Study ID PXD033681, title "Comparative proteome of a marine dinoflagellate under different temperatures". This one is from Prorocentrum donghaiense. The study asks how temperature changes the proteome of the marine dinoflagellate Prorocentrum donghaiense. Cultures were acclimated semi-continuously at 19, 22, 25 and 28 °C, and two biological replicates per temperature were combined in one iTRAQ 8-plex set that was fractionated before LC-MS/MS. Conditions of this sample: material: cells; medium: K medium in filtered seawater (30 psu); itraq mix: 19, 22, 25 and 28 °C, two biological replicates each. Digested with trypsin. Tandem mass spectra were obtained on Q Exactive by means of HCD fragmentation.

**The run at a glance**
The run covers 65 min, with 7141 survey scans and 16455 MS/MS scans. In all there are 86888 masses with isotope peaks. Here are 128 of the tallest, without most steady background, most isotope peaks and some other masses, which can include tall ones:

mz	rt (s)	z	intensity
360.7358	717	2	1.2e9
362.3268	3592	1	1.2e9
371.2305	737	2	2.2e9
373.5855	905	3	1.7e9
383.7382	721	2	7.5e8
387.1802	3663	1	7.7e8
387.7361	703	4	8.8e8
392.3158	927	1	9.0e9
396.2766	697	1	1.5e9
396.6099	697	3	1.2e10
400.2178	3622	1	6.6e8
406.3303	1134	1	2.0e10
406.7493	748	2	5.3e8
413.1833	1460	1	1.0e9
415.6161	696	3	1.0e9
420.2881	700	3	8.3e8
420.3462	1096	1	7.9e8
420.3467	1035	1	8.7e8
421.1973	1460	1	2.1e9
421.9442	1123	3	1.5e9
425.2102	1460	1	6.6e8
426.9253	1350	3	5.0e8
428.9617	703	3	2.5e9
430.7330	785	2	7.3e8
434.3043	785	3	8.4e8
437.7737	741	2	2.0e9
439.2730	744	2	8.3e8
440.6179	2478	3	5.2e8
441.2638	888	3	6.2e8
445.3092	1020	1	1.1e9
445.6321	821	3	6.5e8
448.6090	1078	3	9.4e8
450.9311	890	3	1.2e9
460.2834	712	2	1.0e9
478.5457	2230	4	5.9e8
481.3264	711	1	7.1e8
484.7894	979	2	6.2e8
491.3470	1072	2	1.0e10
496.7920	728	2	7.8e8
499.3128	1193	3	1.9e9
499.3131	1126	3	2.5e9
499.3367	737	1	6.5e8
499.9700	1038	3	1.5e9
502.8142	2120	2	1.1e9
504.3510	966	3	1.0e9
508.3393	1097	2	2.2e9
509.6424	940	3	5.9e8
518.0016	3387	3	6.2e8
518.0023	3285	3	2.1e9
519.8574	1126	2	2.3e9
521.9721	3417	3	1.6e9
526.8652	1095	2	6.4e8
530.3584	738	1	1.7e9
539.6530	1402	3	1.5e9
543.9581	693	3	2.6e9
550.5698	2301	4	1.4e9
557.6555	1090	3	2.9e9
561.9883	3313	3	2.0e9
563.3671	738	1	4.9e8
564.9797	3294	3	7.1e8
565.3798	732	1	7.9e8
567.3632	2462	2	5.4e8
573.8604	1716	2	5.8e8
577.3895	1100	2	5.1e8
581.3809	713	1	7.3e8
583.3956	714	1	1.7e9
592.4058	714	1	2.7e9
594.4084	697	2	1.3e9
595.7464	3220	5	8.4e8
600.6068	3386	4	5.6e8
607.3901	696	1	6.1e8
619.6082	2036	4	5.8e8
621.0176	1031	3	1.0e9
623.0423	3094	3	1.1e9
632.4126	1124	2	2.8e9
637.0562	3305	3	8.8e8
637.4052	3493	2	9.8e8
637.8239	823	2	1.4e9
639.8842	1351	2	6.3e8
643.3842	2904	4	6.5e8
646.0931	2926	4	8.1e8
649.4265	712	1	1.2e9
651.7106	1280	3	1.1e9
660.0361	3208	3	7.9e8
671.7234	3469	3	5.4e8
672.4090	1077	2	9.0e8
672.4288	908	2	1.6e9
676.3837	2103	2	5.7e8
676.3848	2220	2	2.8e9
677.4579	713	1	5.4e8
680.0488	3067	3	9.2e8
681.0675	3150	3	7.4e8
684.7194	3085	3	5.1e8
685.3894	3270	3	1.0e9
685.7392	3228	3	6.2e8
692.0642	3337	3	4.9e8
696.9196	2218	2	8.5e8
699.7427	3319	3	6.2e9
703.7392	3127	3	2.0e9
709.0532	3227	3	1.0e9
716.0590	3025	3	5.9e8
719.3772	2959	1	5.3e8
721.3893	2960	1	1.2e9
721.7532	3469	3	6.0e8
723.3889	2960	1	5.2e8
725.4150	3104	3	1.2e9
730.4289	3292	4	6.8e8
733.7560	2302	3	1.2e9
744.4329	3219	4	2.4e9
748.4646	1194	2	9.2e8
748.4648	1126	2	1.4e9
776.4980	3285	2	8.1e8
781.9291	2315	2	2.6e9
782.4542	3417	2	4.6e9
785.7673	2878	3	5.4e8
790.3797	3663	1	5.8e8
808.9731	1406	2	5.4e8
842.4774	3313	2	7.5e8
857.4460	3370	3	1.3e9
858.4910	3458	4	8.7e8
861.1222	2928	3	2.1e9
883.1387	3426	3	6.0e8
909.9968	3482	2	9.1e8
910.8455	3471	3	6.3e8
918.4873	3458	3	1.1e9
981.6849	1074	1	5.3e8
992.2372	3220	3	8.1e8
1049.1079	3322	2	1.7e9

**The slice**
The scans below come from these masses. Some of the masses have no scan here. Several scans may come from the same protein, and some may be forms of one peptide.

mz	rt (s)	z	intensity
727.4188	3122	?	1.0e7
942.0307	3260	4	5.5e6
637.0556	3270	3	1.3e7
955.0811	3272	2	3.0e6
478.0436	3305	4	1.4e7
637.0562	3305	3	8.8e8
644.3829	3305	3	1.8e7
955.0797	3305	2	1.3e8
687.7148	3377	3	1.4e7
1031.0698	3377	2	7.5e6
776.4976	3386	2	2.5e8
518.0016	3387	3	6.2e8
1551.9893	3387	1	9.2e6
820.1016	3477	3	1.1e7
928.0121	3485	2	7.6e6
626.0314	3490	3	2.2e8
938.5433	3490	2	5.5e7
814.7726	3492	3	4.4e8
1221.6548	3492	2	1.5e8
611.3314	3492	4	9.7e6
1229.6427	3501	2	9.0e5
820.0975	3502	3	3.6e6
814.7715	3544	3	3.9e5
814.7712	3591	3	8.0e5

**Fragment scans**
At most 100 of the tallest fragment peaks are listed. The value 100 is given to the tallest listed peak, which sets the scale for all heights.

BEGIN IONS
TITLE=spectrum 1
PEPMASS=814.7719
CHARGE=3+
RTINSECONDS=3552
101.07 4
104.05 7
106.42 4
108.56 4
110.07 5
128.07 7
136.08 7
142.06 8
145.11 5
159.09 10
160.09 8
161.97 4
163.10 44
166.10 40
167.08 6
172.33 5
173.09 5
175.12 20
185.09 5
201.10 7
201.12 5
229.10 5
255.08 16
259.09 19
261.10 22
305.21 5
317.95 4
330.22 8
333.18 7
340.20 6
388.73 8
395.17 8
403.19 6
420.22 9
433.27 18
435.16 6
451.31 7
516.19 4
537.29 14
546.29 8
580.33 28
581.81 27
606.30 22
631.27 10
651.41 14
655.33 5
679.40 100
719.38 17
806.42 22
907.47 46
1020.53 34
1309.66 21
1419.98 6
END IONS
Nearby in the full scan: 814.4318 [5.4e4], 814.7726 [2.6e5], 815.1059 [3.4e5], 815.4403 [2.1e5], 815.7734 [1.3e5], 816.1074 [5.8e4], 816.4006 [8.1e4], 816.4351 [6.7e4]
ID: [iTRAQ8plex]-QFVPMTTAEIITSLWSGTR
Conf.: 99%
Fragment matches: [(101.07, "imm. Q"), (104.05, "imm. M"), (159.09, "imm. W"), (173.09, "int. TA"), (175.12, "y1"), (201.10, "int. PM-CO"), (201.12, "int. SL"), (229.10, "int. PM"), (305.21, "tag ion"), (333.18, "y3"), (403.19, "y4-NH3"), (420.22, "y4"), (433.27, "b1"), (580.33, "b2"), (606.30, "y5"), (631.27, "int. PMTTAE"), (651.41, "a3"), (679.40, "b3"), (719.38, "y6"), (806.42, "y7"), (907.47, "y8"), (1020.53, "y9"), (1309.66, "b9")]

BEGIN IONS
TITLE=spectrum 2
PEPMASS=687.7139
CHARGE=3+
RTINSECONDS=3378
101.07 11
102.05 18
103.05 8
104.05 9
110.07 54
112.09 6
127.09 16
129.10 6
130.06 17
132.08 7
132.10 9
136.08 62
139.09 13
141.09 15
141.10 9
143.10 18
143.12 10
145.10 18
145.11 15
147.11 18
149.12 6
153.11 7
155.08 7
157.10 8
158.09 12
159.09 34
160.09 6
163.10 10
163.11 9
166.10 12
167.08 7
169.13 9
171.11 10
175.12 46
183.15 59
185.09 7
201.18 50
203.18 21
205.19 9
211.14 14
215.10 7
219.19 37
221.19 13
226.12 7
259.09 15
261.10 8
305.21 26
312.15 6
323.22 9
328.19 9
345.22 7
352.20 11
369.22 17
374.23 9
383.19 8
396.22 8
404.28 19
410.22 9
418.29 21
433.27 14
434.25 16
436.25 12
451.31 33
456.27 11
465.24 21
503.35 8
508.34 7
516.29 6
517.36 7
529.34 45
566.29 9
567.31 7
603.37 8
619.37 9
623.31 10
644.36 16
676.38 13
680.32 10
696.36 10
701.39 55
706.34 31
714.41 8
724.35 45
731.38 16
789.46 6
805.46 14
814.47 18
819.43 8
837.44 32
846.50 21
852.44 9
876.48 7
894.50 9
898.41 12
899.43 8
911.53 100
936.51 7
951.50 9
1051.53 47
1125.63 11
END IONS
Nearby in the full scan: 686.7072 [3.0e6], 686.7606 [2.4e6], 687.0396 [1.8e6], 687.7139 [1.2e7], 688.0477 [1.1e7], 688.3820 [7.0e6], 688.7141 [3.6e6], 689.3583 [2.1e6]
ID: [iTRAQ8plex]-C[Carbamidomethyl]TGTIVDVPIGDALLGR
Conf.: 99%
Fragment matches: [(112.09, "imm. R-NH3"), (158.09, "y1-NH3"), (175.12, "y1"), (305.21, "tag ion"), (312.15, "int. DVP"), (345.22, "y3"), (383.19, "int. PIGD"), (456.27, "y9++"), (465.24, "b1"), (529.34, "y5"), (566.29, "b2"), (623.31, "b3"), (696.36, "a4"), (701.39, "y7"), (706.34, "b4-H2O"), (724.35, "b4"), (814.47, "y8"), (819.43, "b5-H2O"), (837.44, "b5"), (894.50, "y9-NH3"), (911.53, "y9"), (936.51, "b6"), (1051.53, "b7"), (1125.63, "y11")]

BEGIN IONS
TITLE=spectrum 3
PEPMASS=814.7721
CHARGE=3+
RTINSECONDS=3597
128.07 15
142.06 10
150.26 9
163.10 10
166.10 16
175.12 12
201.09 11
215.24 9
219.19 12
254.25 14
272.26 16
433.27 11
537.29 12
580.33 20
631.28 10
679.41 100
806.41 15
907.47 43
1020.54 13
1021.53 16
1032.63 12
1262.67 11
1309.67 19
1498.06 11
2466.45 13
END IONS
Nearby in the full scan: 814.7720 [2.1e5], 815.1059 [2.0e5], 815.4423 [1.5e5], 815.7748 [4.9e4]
The same precursor as scan 1. Shared peaks include scan 1's b1, b2, b3, b9, y1, y7 and y9.
ID: [iTRAQ8plex]-QFVPMTTAEIITSLWSGTR
Conf.: 99%
Fragment matches: [(175.12, "y1"), (201.09, "int. AE"), (433.27, "b1"), (580.33, "b2"), (631.28, "int. PMTTAE"), (679.41, "b3"), (806.41, "y7"), (1020.54, "y9"), (1262.67, "y11"), (1309.67, "b9")]

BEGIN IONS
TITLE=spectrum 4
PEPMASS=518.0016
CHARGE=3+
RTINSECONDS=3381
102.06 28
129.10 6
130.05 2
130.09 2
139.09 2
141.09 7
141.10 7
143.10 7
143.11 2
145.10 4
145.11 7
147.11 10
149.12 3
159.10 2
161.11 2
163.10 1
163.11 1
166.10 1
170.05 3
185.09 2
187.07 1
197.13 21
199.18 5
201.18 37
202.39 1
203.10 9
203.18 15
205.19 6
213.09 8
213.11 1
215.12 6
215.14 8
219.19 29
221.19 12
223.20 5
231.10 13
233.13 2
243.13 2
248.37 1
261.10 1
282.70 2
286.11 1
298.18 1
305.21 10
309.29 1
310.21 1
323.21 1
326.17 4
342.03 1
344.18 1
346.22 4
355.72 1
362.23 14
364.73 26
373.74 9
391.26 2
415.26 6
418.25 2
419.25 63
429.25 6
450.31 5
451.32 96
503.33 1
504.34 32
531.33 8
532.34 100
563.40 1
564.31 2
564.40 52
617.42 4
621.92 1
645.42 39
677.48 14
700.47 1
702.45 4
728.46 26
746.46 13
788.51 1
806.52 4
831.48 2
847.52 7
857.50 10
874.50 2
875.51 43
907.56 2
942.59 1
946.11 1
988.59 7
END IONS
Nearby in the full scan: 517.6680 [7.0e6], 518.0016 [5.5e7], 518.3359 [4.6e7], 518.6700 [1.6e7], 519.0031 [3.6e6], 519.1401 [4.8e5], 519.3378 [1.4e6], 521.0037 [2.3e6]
ID: [iTRAQ8plex]-GGILTELLK[iTRAQ8plex]
Conf.: 99%
Fragment matches: [(102.06, "imm. E"), (197.13, "int. LT-H2O"), (203.10, "int. TE-CO"), (213.09, "int. TE-H2O"), (215.14, "int. LT"), (231.10, "int. TE"), (243.13, "int. EL"), (282.70, "y2++"), (305.21, "tag ion"), (326.17, "int. LTE-H2O"), (344.18, "int. LTE"), (362.23, "b1"), (391.26, "a2"), (419.25, "b2"), (451.32, "y1"), (504.34, "a3"), (532.34, "b3"), (564.40, "y2"), (617.42, "a4"), (645.42, "b4"), (677.48, "y3"), (728.46, "b5-H2O"), (746.46, "b5"), (788.51, "y4-H2O"), (806.52, "y4"), (847.52, "a6"), (857.50, "b6-H2O"), (875.51, "b6"), (907.56, "y5"), (988.59, "b7")]

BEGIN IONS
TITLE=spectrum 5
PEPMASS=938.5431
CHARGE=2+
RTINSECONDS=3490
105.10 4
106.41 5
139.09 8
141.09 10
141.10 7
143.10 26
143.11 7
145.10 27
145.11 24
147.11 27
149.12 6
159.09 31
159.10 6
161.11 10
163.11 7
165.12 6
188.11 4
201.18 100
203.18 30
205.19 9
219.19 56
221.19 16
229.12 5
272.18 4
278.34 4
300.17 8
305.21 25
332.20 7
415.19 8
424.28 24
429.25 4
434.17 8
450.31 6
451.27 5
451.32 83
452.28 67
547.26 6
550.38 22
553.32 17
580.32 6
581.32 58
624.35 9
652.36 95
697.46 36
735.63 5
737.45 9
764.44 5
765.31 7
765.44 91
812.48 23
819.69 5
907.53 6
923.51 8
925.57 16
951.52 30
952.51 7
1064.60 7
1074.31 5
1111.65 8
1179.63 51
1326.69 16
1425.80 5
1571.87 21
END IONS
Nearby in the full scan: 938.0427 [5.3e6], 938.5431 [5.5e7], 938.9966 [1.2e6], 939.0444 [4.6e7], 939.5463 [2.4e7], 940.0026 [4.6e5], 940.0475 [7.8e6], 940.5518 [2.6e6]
ID: [iTRAQ8plex]-FEALWLDFVK[iTRAQ8plex]
Conf.: 99%
Fragment matches: [(159.09, "imm. W"), (300.17, "int. LW"), (305.21, "tag ion"), (415.19, "int. WLD"), (424.28, "a1"), (451.32, "y1"), (452.28, "b1"), (550.38, "y2"), (553.32, "a2"), (581.32, "b2"), (624.35, "a3"), (652.36, "b3"), (697.46, "y3"), (737.45, "a4"), (765.44, "b4"), (812.48, "y4"), (925.57, "y5"), (951.52, "b5"), (1064.60, "b6"), (1111.65, "y6"), (1179.63, "b7"), (1326.69, "b8")]

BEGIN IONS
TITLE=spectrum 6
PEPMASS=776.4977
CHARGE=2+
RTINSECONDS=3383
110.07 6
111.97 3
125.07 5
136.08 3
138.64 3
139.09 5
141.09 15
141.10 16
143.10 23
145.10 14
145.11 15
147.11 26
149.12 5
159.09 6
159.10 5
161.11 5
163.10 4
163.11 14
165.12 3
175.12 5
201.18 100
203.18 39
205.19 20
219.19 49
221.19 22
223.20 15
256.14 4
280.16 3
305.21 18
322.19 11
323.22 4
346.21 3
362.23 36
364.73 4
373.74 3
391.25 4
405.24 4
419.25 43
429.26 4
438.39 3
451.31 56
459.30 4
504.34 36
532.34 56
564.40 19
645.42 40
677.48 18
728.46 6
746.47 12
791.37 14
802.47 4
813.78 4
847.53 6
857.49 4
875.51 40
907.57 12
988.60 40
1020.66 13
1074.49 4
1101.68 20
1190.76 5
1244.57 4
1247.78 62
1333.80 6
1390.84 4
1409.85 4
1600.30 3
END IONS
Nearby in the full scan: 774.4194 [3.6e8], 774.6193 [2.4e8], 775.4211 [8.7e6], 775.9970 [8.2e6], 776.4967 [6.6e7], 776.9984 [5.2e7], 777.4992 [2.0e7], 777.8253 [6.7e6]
The same neutral mass as scan 4, at another charge and at about the same time. The peaks in common include scan 4's b4, b5, b6, b7, y1, y2, y3 and y5.
ID: [iTRAQ8plex]-GGILTELLK[iTRAQ8plex]
Conf.: 99%
Fragment matches: [(305.21, "tag ion"), (362.23, "b1"), (391.25, "a2"), (419.25, "b2"), (451.31, "y1"), (504.34, "a3"), (532.34, "b3"), (564.40, "y2"), (645.42, "b4"), (677.48, "y3"), (728.46, "b5-H2O"), (746.47, "b5"), (857.49, "b6-H2O"), (875.51, "b6"), (907.57, "y5"), (988.60, "b7"), (1020.66, "y6"), (1101.68, "b8"), (1190.76, "y8")]

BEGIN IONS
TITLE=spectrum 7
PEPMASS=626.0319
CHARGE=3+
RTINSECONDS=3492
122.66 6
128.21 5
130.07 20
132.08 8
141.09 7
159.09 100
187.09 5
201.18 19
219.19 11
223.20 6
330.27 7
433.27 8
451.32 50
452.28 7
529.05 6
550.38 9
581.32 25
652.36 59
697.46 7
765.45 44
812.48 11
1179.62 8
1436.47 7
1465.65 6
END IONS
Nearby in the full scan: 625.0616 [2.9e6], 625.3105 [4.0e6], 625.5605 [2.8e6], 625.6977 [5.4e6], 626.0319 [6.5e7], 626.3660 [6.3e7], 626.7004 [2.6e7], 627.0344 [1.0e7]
The same neutral mass as scan 5, at another charge and at about the same time. Recurring here: scan 5's b2, b3, b4, b7, y1, y2, y3 and y4.
ID: [iTRAQ8plex]-FEALWLDFVK[iTRAQ8plex]
Conf.: 99%
Fragment matches: [(159.09, "imm. W"), (451.32, "y1"), (452.28, "b1"), (550.38, "y2"), (581.32, "b2"), (652.36, "b3"), (697.46, "y3"), (765.45, "b4"), (812.48, "y4"), (1179.62, "b7")]

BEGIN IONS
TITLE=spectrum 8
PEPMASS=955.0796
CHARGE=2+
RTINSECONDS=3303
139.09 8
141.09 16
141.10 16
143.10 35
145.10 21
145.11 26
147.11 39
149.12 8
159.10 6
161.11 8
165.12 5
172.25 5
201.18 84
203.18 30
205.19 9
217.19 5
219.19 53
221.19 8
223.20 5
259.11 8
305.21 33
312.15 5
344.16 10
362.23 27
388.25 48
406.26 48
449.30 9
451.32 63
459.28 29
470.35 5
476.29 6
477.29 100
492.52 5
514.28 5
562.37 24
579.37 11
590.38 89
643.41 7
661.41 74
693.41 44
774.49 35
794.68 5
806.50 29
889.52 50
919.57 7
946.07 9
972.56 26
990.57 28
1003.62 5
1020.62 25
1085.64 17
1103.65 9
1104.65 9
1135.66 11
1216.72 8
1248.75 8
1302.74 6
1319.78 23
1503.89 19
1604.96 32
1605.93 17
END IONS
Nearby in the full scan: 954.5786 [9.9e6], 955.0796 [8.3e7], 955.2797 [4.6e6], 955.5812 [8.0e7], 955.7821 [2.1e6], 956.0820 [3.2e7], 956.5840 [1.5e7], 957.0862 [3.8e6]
ID: [iTRAQ8plex]-TAIAIDTILNQK[iTRAQ8plex]
Conf.: 99%
Fragment matches: [(305.21, "tag ion"), (406.26, "b1"), (449.30, "a2"), (451.32, "y1"), (459.28, "b2-H2O"), (477.29, "b2"), (562.37, "a3"), (579.37, "y2"), (590.38, "b3"), (643.41, "b4-H2O"), (661.41, "b4"), (693.41, "y3"), (774.49, "b5"), (806.50, "y4"), (889.52, "b6"), (919.57, "y5"), (946.07, "precursor-H2O++"), (972.56, "b7-H2O"), (990.57, "b7"), (1003.62, "y6-NH3"), (1020.62, "y6"), (1085.64, "b8-H2O"), (1103.65, "b8"), (1104.65, "b8 isotope"), (1135.66, "y7"), (1216.72, "b9"), (1248.75, "y8"), (1302.74, "y9-NH3"), (1319.78, "y9"), (1503.89, "y11")]

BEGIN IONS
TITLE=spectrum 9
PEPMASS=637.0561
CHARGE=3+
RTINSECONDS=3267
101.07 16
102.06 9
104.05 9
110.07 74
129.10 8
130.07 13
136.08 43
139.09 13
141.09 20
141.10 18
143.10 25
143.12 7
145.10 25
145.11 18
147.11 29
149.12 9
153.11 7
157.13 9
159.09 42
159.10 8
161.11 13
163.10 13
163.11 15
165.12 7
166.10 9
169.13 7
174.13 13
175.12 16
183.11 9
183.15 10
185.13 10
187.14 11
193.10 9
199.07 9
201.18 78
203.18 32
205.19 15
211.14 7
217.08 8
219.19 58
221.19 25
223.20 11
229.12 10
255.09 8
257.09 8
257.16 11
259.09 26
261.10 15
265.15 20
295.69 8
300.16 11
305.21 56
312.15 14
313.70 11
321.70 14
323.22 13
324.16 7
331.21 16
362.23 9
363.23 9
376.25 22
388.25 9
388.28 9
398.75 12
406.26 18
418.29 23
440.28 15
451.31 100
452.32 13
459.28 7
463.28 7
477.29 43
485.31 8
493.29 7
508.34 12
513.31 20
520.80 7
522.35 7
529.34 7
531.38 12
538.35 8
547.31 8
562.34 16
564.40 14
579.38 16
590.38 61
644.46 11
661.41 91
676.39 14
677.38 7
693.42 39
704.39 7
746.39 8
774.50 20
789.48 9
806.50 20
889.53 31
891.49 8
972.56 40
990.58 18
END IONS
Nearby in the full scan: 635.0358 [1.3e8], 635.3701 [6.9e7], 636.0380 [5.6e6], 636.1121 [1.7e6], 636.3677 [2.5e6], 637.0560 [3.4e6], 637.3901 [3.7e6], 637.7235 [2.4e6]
The same neutral mass as scan 8, at another charge. Shared peaks include scan 8's b4, b5, b6, b7, y1, y2, y3 and y4.
ID: [iTRAQ8plex]-TAIAIDTILNQK[iTRAQ8plex]
Conf.: 99%
Fragment matches: [(101.07, "imm. Q"), (300.16, "int. AID"), (305.21, "tag ion"), (406.26, "b1"), (451.31, "y1"), (459.28, "b2-H2O"), (477.29, "b2"), (562.34, "y2-NH3"), (579.38, "y2"), (590.38, "b3"), (661.41, "b4"), (676.39, "y3-NH3"), (693.42, "y3"), (774.50, "b5"), (789.48, "y4-NH3"), (806.50, "y4"), (889.53, "b6"), (972.56, "b7-H2O"), (990.58, "b7")]

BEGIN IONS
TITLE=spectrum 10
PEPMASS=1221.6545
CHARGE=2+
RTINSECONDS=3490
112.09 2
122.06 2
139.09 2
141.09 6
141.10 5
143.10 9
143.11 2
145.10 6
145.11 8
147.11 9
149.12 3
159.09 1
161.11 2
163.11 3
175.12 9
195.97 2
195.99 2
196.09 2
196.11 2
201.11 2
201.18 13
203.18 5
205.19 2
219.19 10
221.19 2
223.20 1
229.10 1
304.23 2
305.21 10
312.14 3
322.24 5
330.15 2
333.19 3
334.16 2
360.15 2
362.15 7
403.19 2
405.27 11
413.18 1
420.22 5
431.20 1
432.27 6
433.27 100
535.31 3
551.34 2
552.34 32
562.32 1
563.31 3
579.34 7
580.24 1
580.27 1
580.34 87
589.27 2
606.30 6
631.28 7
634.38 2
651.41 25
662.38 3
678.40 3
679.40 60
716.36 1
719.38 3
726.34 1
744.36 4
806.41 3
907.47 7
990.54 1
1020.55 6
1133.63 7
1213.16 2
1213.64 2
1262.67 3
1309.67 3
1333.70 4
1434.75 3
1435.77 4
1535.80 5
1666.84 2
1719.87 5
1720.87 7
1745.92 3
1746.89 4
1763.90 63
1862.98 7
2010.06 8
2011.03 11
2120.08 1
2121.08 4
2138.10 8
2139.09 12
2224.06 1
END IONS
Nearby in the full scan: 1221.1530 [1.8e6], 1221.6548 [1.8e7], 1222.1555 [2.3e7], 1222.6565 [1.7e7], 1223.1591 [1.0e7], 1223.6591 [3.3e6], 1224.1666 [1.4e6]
The same neutral mass as scan 3, at another charge, but 2 min earlier. The peaks in common include scan 3's b1, b2, b3, b9, y1, y7, y9 and y11.
ID: [iTRAQ8plex]-QFVPMTTAEIITSLWSGTR
Conf.: 99%
Fragment matches: [(112.09, "imm. R-NH3"), (159.09, "imm. W"), (175.12, "y1"), (201.11, "int. PM-CO"), (229.10, "int. PM"), (312.14, "int. PMT-H2O"), (330.15, "int. PMT"), (333.19, "y3"), (403.19, "y4-NH3"), (405.27, "a1"), (420.22, "y4"), (433.27, "b1"), (552.34, "a2"), (562.32, "b2-H2O"), (563.31, "b2-NH3"), (580.34, "b2"), (589.27, "y5-NH3"), (606.30, "y5"), (631.28, "int. PMTTAE"), (651.41, "a3"), (662.38, "b3-NH3"), (679.40, "b3"), (719.38, "y6"), (806.41, "y7"), (907.47, "y8"), (990.54, "b6-H2O"), (1020.55, "y9"), (1133.63, "y10"), (1262.67, "y11"), (1309.67, "b9"), (1333.70, "y12"), (1434.75, "y13"), (1535.80, "y14"), (1666.84, "y15"), (1746.89, "y16-NH3"), (1763.90, "y16"), (1862.98, "y17"), (2010.06, "y18")]

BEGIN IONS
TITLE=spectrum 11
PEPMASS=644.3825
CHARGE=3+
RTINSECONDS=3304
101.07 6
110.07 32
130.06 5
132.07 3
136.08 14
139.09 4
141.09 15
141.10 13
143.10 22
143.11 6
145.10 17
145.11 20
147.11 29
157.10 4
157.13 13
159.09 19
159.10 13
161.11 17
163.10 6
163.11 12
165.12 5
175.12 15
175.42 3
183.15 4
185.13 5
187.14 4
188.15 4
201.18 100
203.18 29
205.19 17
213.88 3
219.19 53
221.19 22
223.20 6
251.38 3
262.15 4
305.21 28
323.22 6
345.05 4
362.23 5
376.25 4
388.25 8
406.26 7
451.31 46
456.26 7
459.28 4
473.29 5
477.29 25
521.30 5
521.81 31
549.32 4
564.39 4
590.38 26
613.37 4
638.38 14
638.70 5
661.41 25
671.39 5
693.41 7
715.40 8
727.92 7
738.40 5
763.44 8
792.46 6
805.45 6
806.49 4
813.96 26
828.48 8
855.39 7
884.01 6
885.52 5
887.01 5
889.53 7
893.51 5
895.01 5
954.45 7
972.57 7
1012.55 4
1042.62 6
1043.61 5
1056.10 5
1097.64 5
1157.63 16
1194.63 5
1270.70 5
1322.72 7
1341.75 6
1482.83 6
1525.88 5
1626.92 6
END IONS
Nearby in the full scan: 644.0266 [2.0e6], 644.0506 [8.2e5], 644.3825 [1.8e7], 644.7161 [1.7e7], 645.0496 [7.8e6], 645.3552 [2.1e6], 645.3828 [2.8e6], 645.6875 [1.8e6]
ID: not identified

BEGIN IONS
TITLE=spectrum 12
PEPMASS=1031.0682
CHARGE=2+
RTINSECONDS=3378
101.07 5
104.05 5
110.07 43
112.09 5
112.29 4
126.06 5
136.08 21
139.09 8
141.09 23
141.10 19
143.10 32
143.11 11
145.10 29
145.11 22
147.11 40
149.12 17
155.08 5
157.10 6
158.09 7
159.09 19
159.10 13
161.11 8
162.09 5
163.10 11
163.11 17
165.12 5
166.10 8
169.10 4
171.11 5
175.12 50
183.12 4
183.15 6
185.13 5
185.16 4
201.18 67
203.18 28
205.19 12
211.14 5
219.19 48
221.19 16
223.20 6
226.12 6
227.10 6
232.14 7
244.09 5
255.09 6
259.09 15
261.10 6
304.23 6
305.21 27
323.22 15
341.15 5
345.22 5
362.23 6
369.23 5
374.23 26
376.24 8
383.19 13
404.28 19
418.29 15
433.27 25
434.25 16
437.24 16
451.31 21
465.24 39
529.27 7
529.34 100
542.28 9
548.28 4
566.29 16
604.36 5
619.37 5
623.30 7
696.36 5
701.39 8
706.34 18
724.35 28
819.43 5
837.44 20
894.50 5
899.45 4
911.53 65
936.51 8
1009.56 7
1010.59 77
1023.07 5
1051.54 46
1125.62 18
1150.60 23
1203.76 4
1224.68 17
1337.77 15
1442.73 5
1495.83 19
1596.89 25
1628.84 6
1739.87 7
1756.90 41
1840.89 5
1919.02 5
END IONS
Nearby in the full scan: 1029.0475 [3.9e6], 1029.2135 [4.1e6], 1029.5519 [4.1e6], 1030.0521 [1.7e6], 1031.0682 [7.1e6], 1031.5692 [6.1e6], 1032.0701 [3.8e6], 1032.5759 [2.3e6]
Same neutral mass as scan 2, in a different charge state and at about the same time. Shared peaks include that scan's b6, b7, y1, y3, y5, y7, y9 and y11.
ID: [iTRAQ8plex]-C[Carbamidomethyl]TGTIVDVPIGDALLGR
Conf.: 99%
Fragment matches: [(112.09, "imm. R-NH3"), (158.09, "y1-NH3"), (171.11, "int. IG"), (175.12, "y1"), (183.15, "int. PI-CO"), (185.13, "int. AL"), (211.14, "int. PI"), (232.14, "y2"), (244.09, "int. GDA"), (305.21, "tag ion"), (345.22, "y3"), (383.19, "int. PIGD"), (437.24, "a1"), (465.24, "b1"), (529.34, "y5"), (548.28, "b2-H2O"), (566.29, "b2"), (623.30, "b3"), (696.36, "a4"), (701.39, "y7"), (706.34, "b4-H2O"), (724.35, "b4"), (819.43, "b5-H2O"), (837.44, "b5"), (894.50, "y9-NH3"), (911.53, "y9"), (936.51, "b6"), (1010.59, "y10"), (1051.54, "b7"), (1125.62, "y11"), (1150.60, "b8"), (1224.68, "y12"), (1337.77, "y13"), (1495.83, "y15"), (1596.89, "y16")]

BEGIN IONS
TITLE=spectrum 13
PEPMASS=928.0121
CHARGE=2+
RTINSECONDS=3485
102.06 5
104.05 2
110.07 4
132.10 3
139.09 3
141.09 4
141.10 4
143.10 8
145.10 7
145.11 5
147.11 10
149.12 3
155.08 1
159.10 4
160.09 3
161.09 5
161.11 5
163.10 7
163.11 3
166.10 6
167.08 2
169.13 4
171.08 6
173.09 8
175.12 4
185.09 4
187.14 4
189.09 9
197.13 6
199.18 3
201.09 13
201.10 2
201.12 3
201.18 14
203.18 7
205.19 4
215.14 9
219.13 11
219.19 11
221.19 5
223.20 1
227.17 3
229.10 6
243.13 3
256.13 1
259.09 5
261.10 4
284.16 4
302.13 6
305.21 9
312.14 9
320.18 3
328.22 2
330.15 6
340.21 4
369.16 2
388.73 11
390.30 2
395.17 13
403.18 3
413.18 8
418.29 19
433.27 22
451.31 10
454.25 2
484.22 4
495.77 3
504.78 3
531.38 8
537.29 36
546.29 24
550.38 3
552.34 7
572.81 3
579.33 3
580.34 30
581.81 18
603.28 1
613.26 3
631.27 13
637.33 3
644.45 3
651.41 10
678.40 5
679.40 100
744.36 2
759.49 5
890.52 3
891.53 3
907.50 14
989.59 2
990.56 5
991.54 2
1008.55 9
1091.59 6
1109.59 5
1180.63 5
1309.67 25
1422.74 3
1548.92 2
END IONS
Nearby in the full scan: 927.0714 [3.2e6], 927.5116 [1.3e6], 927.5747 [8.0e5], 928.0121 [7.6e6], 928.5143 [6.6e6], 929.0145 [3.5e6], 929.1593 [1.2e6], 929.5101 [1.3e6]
Compared with scan 1, the neutral mass is about 587.28 Da lighter. Shared peaks include scan 1's b1, b2, b3 and b9. Shifted by that mass: scan 1's y7 to 219.13 (y2 here), y8 to 320.18 (y3 here).
ID: [iTRAQ8plex]-QFVPMTTAEIITSL
Conf.: 99%
Fragment matches: [(102.06, "imm. E"), (104.05, "imm. M"), (132.10, "y1"), (201.12, "y2-H2O"), (219.13, "y2"), (302.13, "int. TAE"), (312.14, "int. PMT-H2O"), (320.18, "y3"), (328.22, "int. IIT"), (330.15, "int. PMT"), (403.18, "int. TTAE"), (433.27, "b1"), (552.34, "a2"), (580.34, "b2"), (631.27, "int. PMTTAE"), (651.41, "a3"), (679.40, "b3"), (907.50, "b5"), (1008.55, "b6"), (1091.59, "b7-H2O"), (1109.59, "b7"), (1180.63, "b8"), (1309.67, "b9"), (1422.74, "b10")]

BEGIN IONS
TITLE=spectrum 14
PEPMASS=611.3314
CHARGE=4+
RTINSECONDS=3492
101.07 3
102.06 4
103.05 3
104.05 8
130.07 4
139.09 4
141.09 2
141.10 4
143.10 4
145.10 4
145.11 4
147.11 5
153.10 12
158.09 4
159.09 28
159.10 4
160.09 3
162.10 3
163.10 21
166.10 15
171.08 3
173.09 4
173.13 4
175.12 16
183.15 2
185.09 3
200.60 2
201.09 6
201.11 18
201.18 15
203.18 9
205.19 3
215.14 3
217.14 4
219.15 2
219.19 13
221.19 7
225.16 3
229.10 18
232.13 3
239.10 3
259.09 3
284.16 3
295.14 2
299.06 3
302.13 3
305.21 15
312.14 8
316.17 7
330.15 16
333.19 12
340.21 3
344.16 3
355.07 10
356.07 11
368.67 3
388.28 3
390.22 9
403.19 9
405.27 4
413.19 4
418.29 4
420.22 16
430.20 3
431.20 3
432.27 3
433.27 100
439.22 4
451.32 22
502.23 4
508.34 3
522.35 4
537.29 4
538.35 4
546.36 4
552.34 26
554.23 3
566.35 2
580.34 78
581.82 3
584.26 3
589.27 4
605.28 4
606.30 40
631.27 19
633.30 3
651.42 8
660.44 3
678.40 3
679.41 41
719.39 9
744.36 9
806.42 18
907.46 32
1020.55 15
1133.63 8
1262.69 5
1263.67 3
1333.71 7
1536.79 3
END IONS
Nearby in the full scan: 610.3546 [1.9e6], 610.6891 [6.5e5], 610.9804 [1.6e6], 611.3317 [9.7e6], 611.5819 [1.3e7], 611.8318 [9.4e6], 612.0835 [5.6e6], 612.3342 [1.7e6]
The same neutral mass as scan 3, at another charge, but 2 min earlier. Recurring here: scan 3's b1, b2, b3, y1, y7, y9 and y11.
ID: [iTRAQ8plex]-QFVPMTTAEIITSLWSGTR
Conf.: 99%
Fragment matches: [(101.07, "imm. Q"), (102.06, "imm. E"), (104.05, "imm. M"), (158.09, "y1-NH3"), (159.09, "imm. W"), (173.09, "int. TA"), (175.12, "y1"), (201.09, "int. AE"), (201.11, "int. PM-CO"), (215.14, "int. IT"), (229.10, "int. PM"), (295.14, "y5-NH3++"), (302.13, "int. TAE"), (305.21, "tag ion"), (312.14, "int. PMT-H2O"), (316.17, "y3-NH3"), (330.15, "int. PMT"), (333.19, "y3"), (405.27, "a1"), (420.22, "y4"), (431.20, "int. PMTT"), (433.27, "b1"), (502.23, "int. PMTTA"), (552.34, "a2"), (580.34, "b2"), (589.27, "y5-NH3"), (606.30, "y5"), (631.27, "int. PMTTAE"), (651.42, "a3"), (679.41, "b3"), (719.39, "y6"), (806.42, "y7"), (907.46, "y8"), (1020.55, "y9"), (1133.63, "y10"), (1262.69, "y11"), (1333.71, "y12")]

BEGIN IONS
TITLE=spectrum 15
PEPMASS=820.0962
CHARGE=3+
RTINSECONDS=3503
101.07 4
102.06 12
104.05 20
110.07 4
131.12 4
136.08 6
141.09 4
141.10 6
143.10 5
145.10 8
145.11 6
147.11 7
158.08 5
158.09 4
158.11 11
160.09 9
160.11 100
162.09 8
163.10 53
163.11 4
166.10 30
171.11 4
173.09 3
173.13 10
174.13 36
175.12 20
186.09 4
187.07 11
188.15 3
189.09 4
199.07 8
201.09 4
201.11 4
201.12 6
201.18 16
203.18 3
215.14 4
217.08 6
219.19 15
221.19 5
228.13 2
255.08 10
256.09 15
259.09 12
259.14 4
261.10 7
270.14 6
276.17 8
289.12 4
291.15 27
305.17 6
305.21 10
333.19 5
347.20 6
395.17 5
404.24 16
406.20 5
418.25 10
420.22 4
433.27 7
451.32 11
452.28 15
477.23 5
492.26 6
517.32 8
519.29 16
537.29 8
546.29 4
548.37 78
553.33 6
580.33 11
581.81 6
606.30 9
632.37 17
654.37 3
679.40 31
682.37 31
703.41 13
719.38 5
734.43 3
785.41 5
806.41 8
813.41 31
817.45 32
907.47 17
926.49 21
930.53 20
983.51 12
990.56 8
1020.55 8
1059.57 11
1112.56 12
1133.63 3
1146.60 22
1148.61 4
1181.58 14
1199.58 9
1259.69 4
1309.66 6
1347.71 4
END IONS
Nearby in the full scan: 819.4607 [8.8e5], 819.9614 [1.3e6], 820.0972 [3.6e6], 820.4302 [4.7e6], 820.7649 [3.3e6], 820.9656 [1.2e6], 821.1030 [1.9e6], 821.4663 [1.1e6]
Compared with scan 14, this peptide measures about 15.97 Da heavier. Recurring here: that scan's y3, y4, y5, y6, y7, y8, y9 and y10.
ID: [iTRAQ8plex]-QFVPM[Oxidation]TTAEIITSLWSGTR
Conf.: 90%
Fragment matches: [(101.07, "imm. Q"), (102.06, "imm. E"), (104.05, "imm. M"), (158.09, "y1-NH3"), (175.12, "y1"), (259.14, "y2-NH3"), (276.17, "y2"), (305.21, "tag ion"), (333.19, "y3"), (420.22, "y4"), (433.27, "b1"), (580.33, "b2"), (606.30, "y5"), (679.40, "b3"), (719.38, "y6"), (806.41, "y7"), (907.47, "y8"), (1020.55, "y9"), (1133.63, "y10")]
Further peaks fit a co-eluting peptide: [iTRAQ8plex]-FTEM[Oxidation]LGEAISEINALTAATR, 3+, precursor 820.10. Ions: y3 347.20, y5 519.29, b2 553.33, y6 632.37, b3 682.37, y7 703.41, y8 817.45, y9 930.53, y10 1059.57, y11 1146.60, b8 1199.58, y12 1259.69

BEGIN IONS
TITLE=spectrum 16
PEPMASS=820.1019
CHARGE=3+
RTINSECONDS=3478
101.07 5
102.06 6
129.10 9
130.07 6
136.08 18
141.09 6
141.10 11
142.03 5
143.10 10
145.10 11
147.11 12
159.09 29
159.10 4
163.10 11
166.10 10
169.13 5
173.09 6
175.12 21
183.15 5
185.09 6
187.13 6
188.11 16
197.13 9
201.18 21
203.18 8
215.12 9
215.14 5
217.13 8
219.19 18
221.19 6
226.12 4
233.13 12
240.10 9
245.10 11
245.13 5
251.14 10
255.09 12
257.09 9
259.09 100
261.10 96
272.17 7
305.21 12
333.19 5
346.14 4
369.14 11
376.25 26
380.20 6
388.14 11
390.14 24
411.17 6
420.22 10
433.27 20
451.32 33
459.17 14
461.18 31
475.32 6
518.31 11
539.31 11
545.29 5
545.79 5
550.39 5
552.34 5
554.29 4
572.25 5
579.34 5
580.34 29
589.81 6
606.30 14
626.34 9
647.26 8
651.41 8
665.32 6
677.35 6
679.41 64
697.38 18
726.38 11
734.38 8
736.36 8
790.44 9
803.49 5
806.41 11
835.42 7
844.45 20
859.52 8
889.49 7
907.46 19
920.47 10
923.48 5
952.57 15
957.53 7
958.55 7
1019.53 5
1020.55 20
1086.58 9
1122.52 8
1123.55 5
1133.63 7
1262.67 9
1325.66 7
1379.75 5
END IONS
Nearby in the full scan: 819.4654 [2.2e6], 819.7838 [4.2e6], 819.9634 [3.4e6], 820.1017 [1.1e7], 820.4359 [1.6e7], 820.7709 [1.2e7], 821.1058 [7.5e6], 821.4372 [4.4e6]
The same precursor as scan 15 and at about the same time. Shared peaks include that scan's y1, y3, y4, y5, y7, y8, y9 and y10.
ID: [iTRAQ8plex]-QFVPM[Oxidation]TTAEIITSLWSGTR
Conf.: 99%
Fragment matches: [(101.07, "imm. Q"), (102.06, "imm. E"), (159.09, "imm. W"), (175.12, "y1"), (305.21, "tag ion"), (333.19, "y3"), (346.14, "int. PM[Oxidation]T"), (420.22, "y4"), (433.27, "b1"), (552.34, "a2"), (580.34, "b2"), (606.30, "y5"), (651.41, "a3"), (679.41, "b3"), (806.41, "y7"), (907.46, "y8"), (923.48, "b5"), (1020.55, "y9"), (1133.63, "y10"), (1262.67, "y11"), (1325.66, "b9")]

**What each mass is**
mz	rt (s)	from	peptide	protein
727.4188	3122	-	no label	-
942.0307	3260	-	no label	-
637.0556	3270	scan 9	[iTRAQ8plex]-TAIAIDTILNQK[iTRAQ8plex]	ATP synthase subunit alpha (A0ABN9PDD5)
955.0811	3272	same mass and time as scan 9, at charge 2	[iTRAQ8plex]-TAIAIDTILNQK[iTRAQ8plex]	ATP synthase subunit alpha (A0ABN9PDD5)
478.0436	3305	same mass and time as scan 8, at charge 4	[iTRAQ8plex]-TAIAIDTILNQK[iTRAQ8plex]	ATP synthase subunit alpha (A0ABN9PDD5)
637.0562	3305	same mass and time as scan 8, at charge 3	[iTRAQ8plex]-TAIAIDTILNQK[iTRAQ8plex]	ATP synthase subunit alpha (A0ABN9PDD5)
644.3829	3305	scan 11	no label	-
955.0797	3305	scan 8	[iTRAQ8plex]-TAIAIDTILNQK[iTRAQ8plex]	ATP synthase subunit alpha (A0ABN9PDD5)
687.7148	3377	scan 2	[iTRAQ8plex]-C[Carbamidomethyl]TGTIVDVPIGDALLGR	ATP synthase subunit alpha (A0ABN9PDD5)
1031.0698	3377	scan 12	[iTRAQ8plex]-C[Carbamidomethyl]TGTIVDVPIGDALLGR	ATP synthase subunit alpha (A0ABN9PDD5)
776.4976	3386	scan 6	[iTRAQ8plex]-GGILTELLK[iTRAQ8plex]	ATP synthase subunit alpha (A0ABN9PDD5)
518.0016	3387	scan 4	[iTRAQ8plex]-GGILTELLK[iTRAQ8plex]	ATP synthase subunit alpha (A0ABN9PDD5)
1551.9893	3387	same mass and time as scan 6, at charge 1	[iTRAQ8plex]-GGILTELLK[iTRAQ8plex]	ATP synthase subunit alpha (A0ABN9PDD5)
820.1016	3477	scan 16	[iTRAQ8plex]-QFVPM[Oxidation]TTAEIITSLWSGTR	ATP synthase subunit alpha (A0ABN9PDD5)
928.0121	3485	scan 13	[iTRAQ8plex]-QFVPMTTAEIITSL	ATP synthase subunit alpha (A0ABN9PDD5)
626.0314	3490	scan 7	[iTRAQ8plex]-FEALWLDFVK[iTRAQ8plex]	ATP synthase subunit alpha (A0ABN9PDD5)
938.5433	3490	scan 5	[iTRAQ8plex]-FEALWLDFVK[iTRAQ8plex]	ATP synthase subunit alpha (A0ABN9PDD5)
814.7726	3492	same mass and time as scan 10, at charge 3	[iTRAQ8plex]-QFVPMTTAEIITSLWSGTR	ATP synthase subunit alpha (A0ABN9PDD5)
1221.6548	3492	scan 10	[iTRAQ8plex]-QFVPMTTAEIITSLWSGTR	ATP synthase subunit alpha (A0ABN9PDD5)
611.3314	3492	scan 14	[iTRAQ8plex]-QFVPMTTAEIITSLWSGTR	ATP synthase subunit alpha (A0ABN9PDD5)
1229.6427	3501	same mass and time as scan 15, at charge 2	[iTRAQ8plex]-QFVPM[Oxidation]TTAEIITSLWSGTR	ATP synthase subunit alpha (A0ABN9PDD5)
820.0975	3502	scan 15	[iTRAQ8plex]-QFVPM[Oxidation]TTAEIITSLWSGTR	ATP synthase subunit alpha (A0ABN9PDD5)
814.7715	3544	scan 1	[iTRAQ8plex]-QFVPMTTAEIITSLWSGTR	ATP synthase subunit alpha (A0ABN9PDD5)
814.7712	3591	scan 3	[iTRAQ8plex]-QFVPMTTAEIITSLWSGTR	ATP synthase subunit alpha (A0ABN9PDD5)

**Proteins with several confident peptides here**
- Scans 1, 2, 3, 4, 5, 6, 7, 8, 9, 10, 12, 13, 14, 15 and 16: 6 peptides of ATP synthase subunit alpha (PCOR1329_LOCUS89, A0ABN9PDD5, Prorocentrum cordatum). These scans cover residues 141-157, 227-238, 473-481, 484-502 and 518-527 of its 569 residues.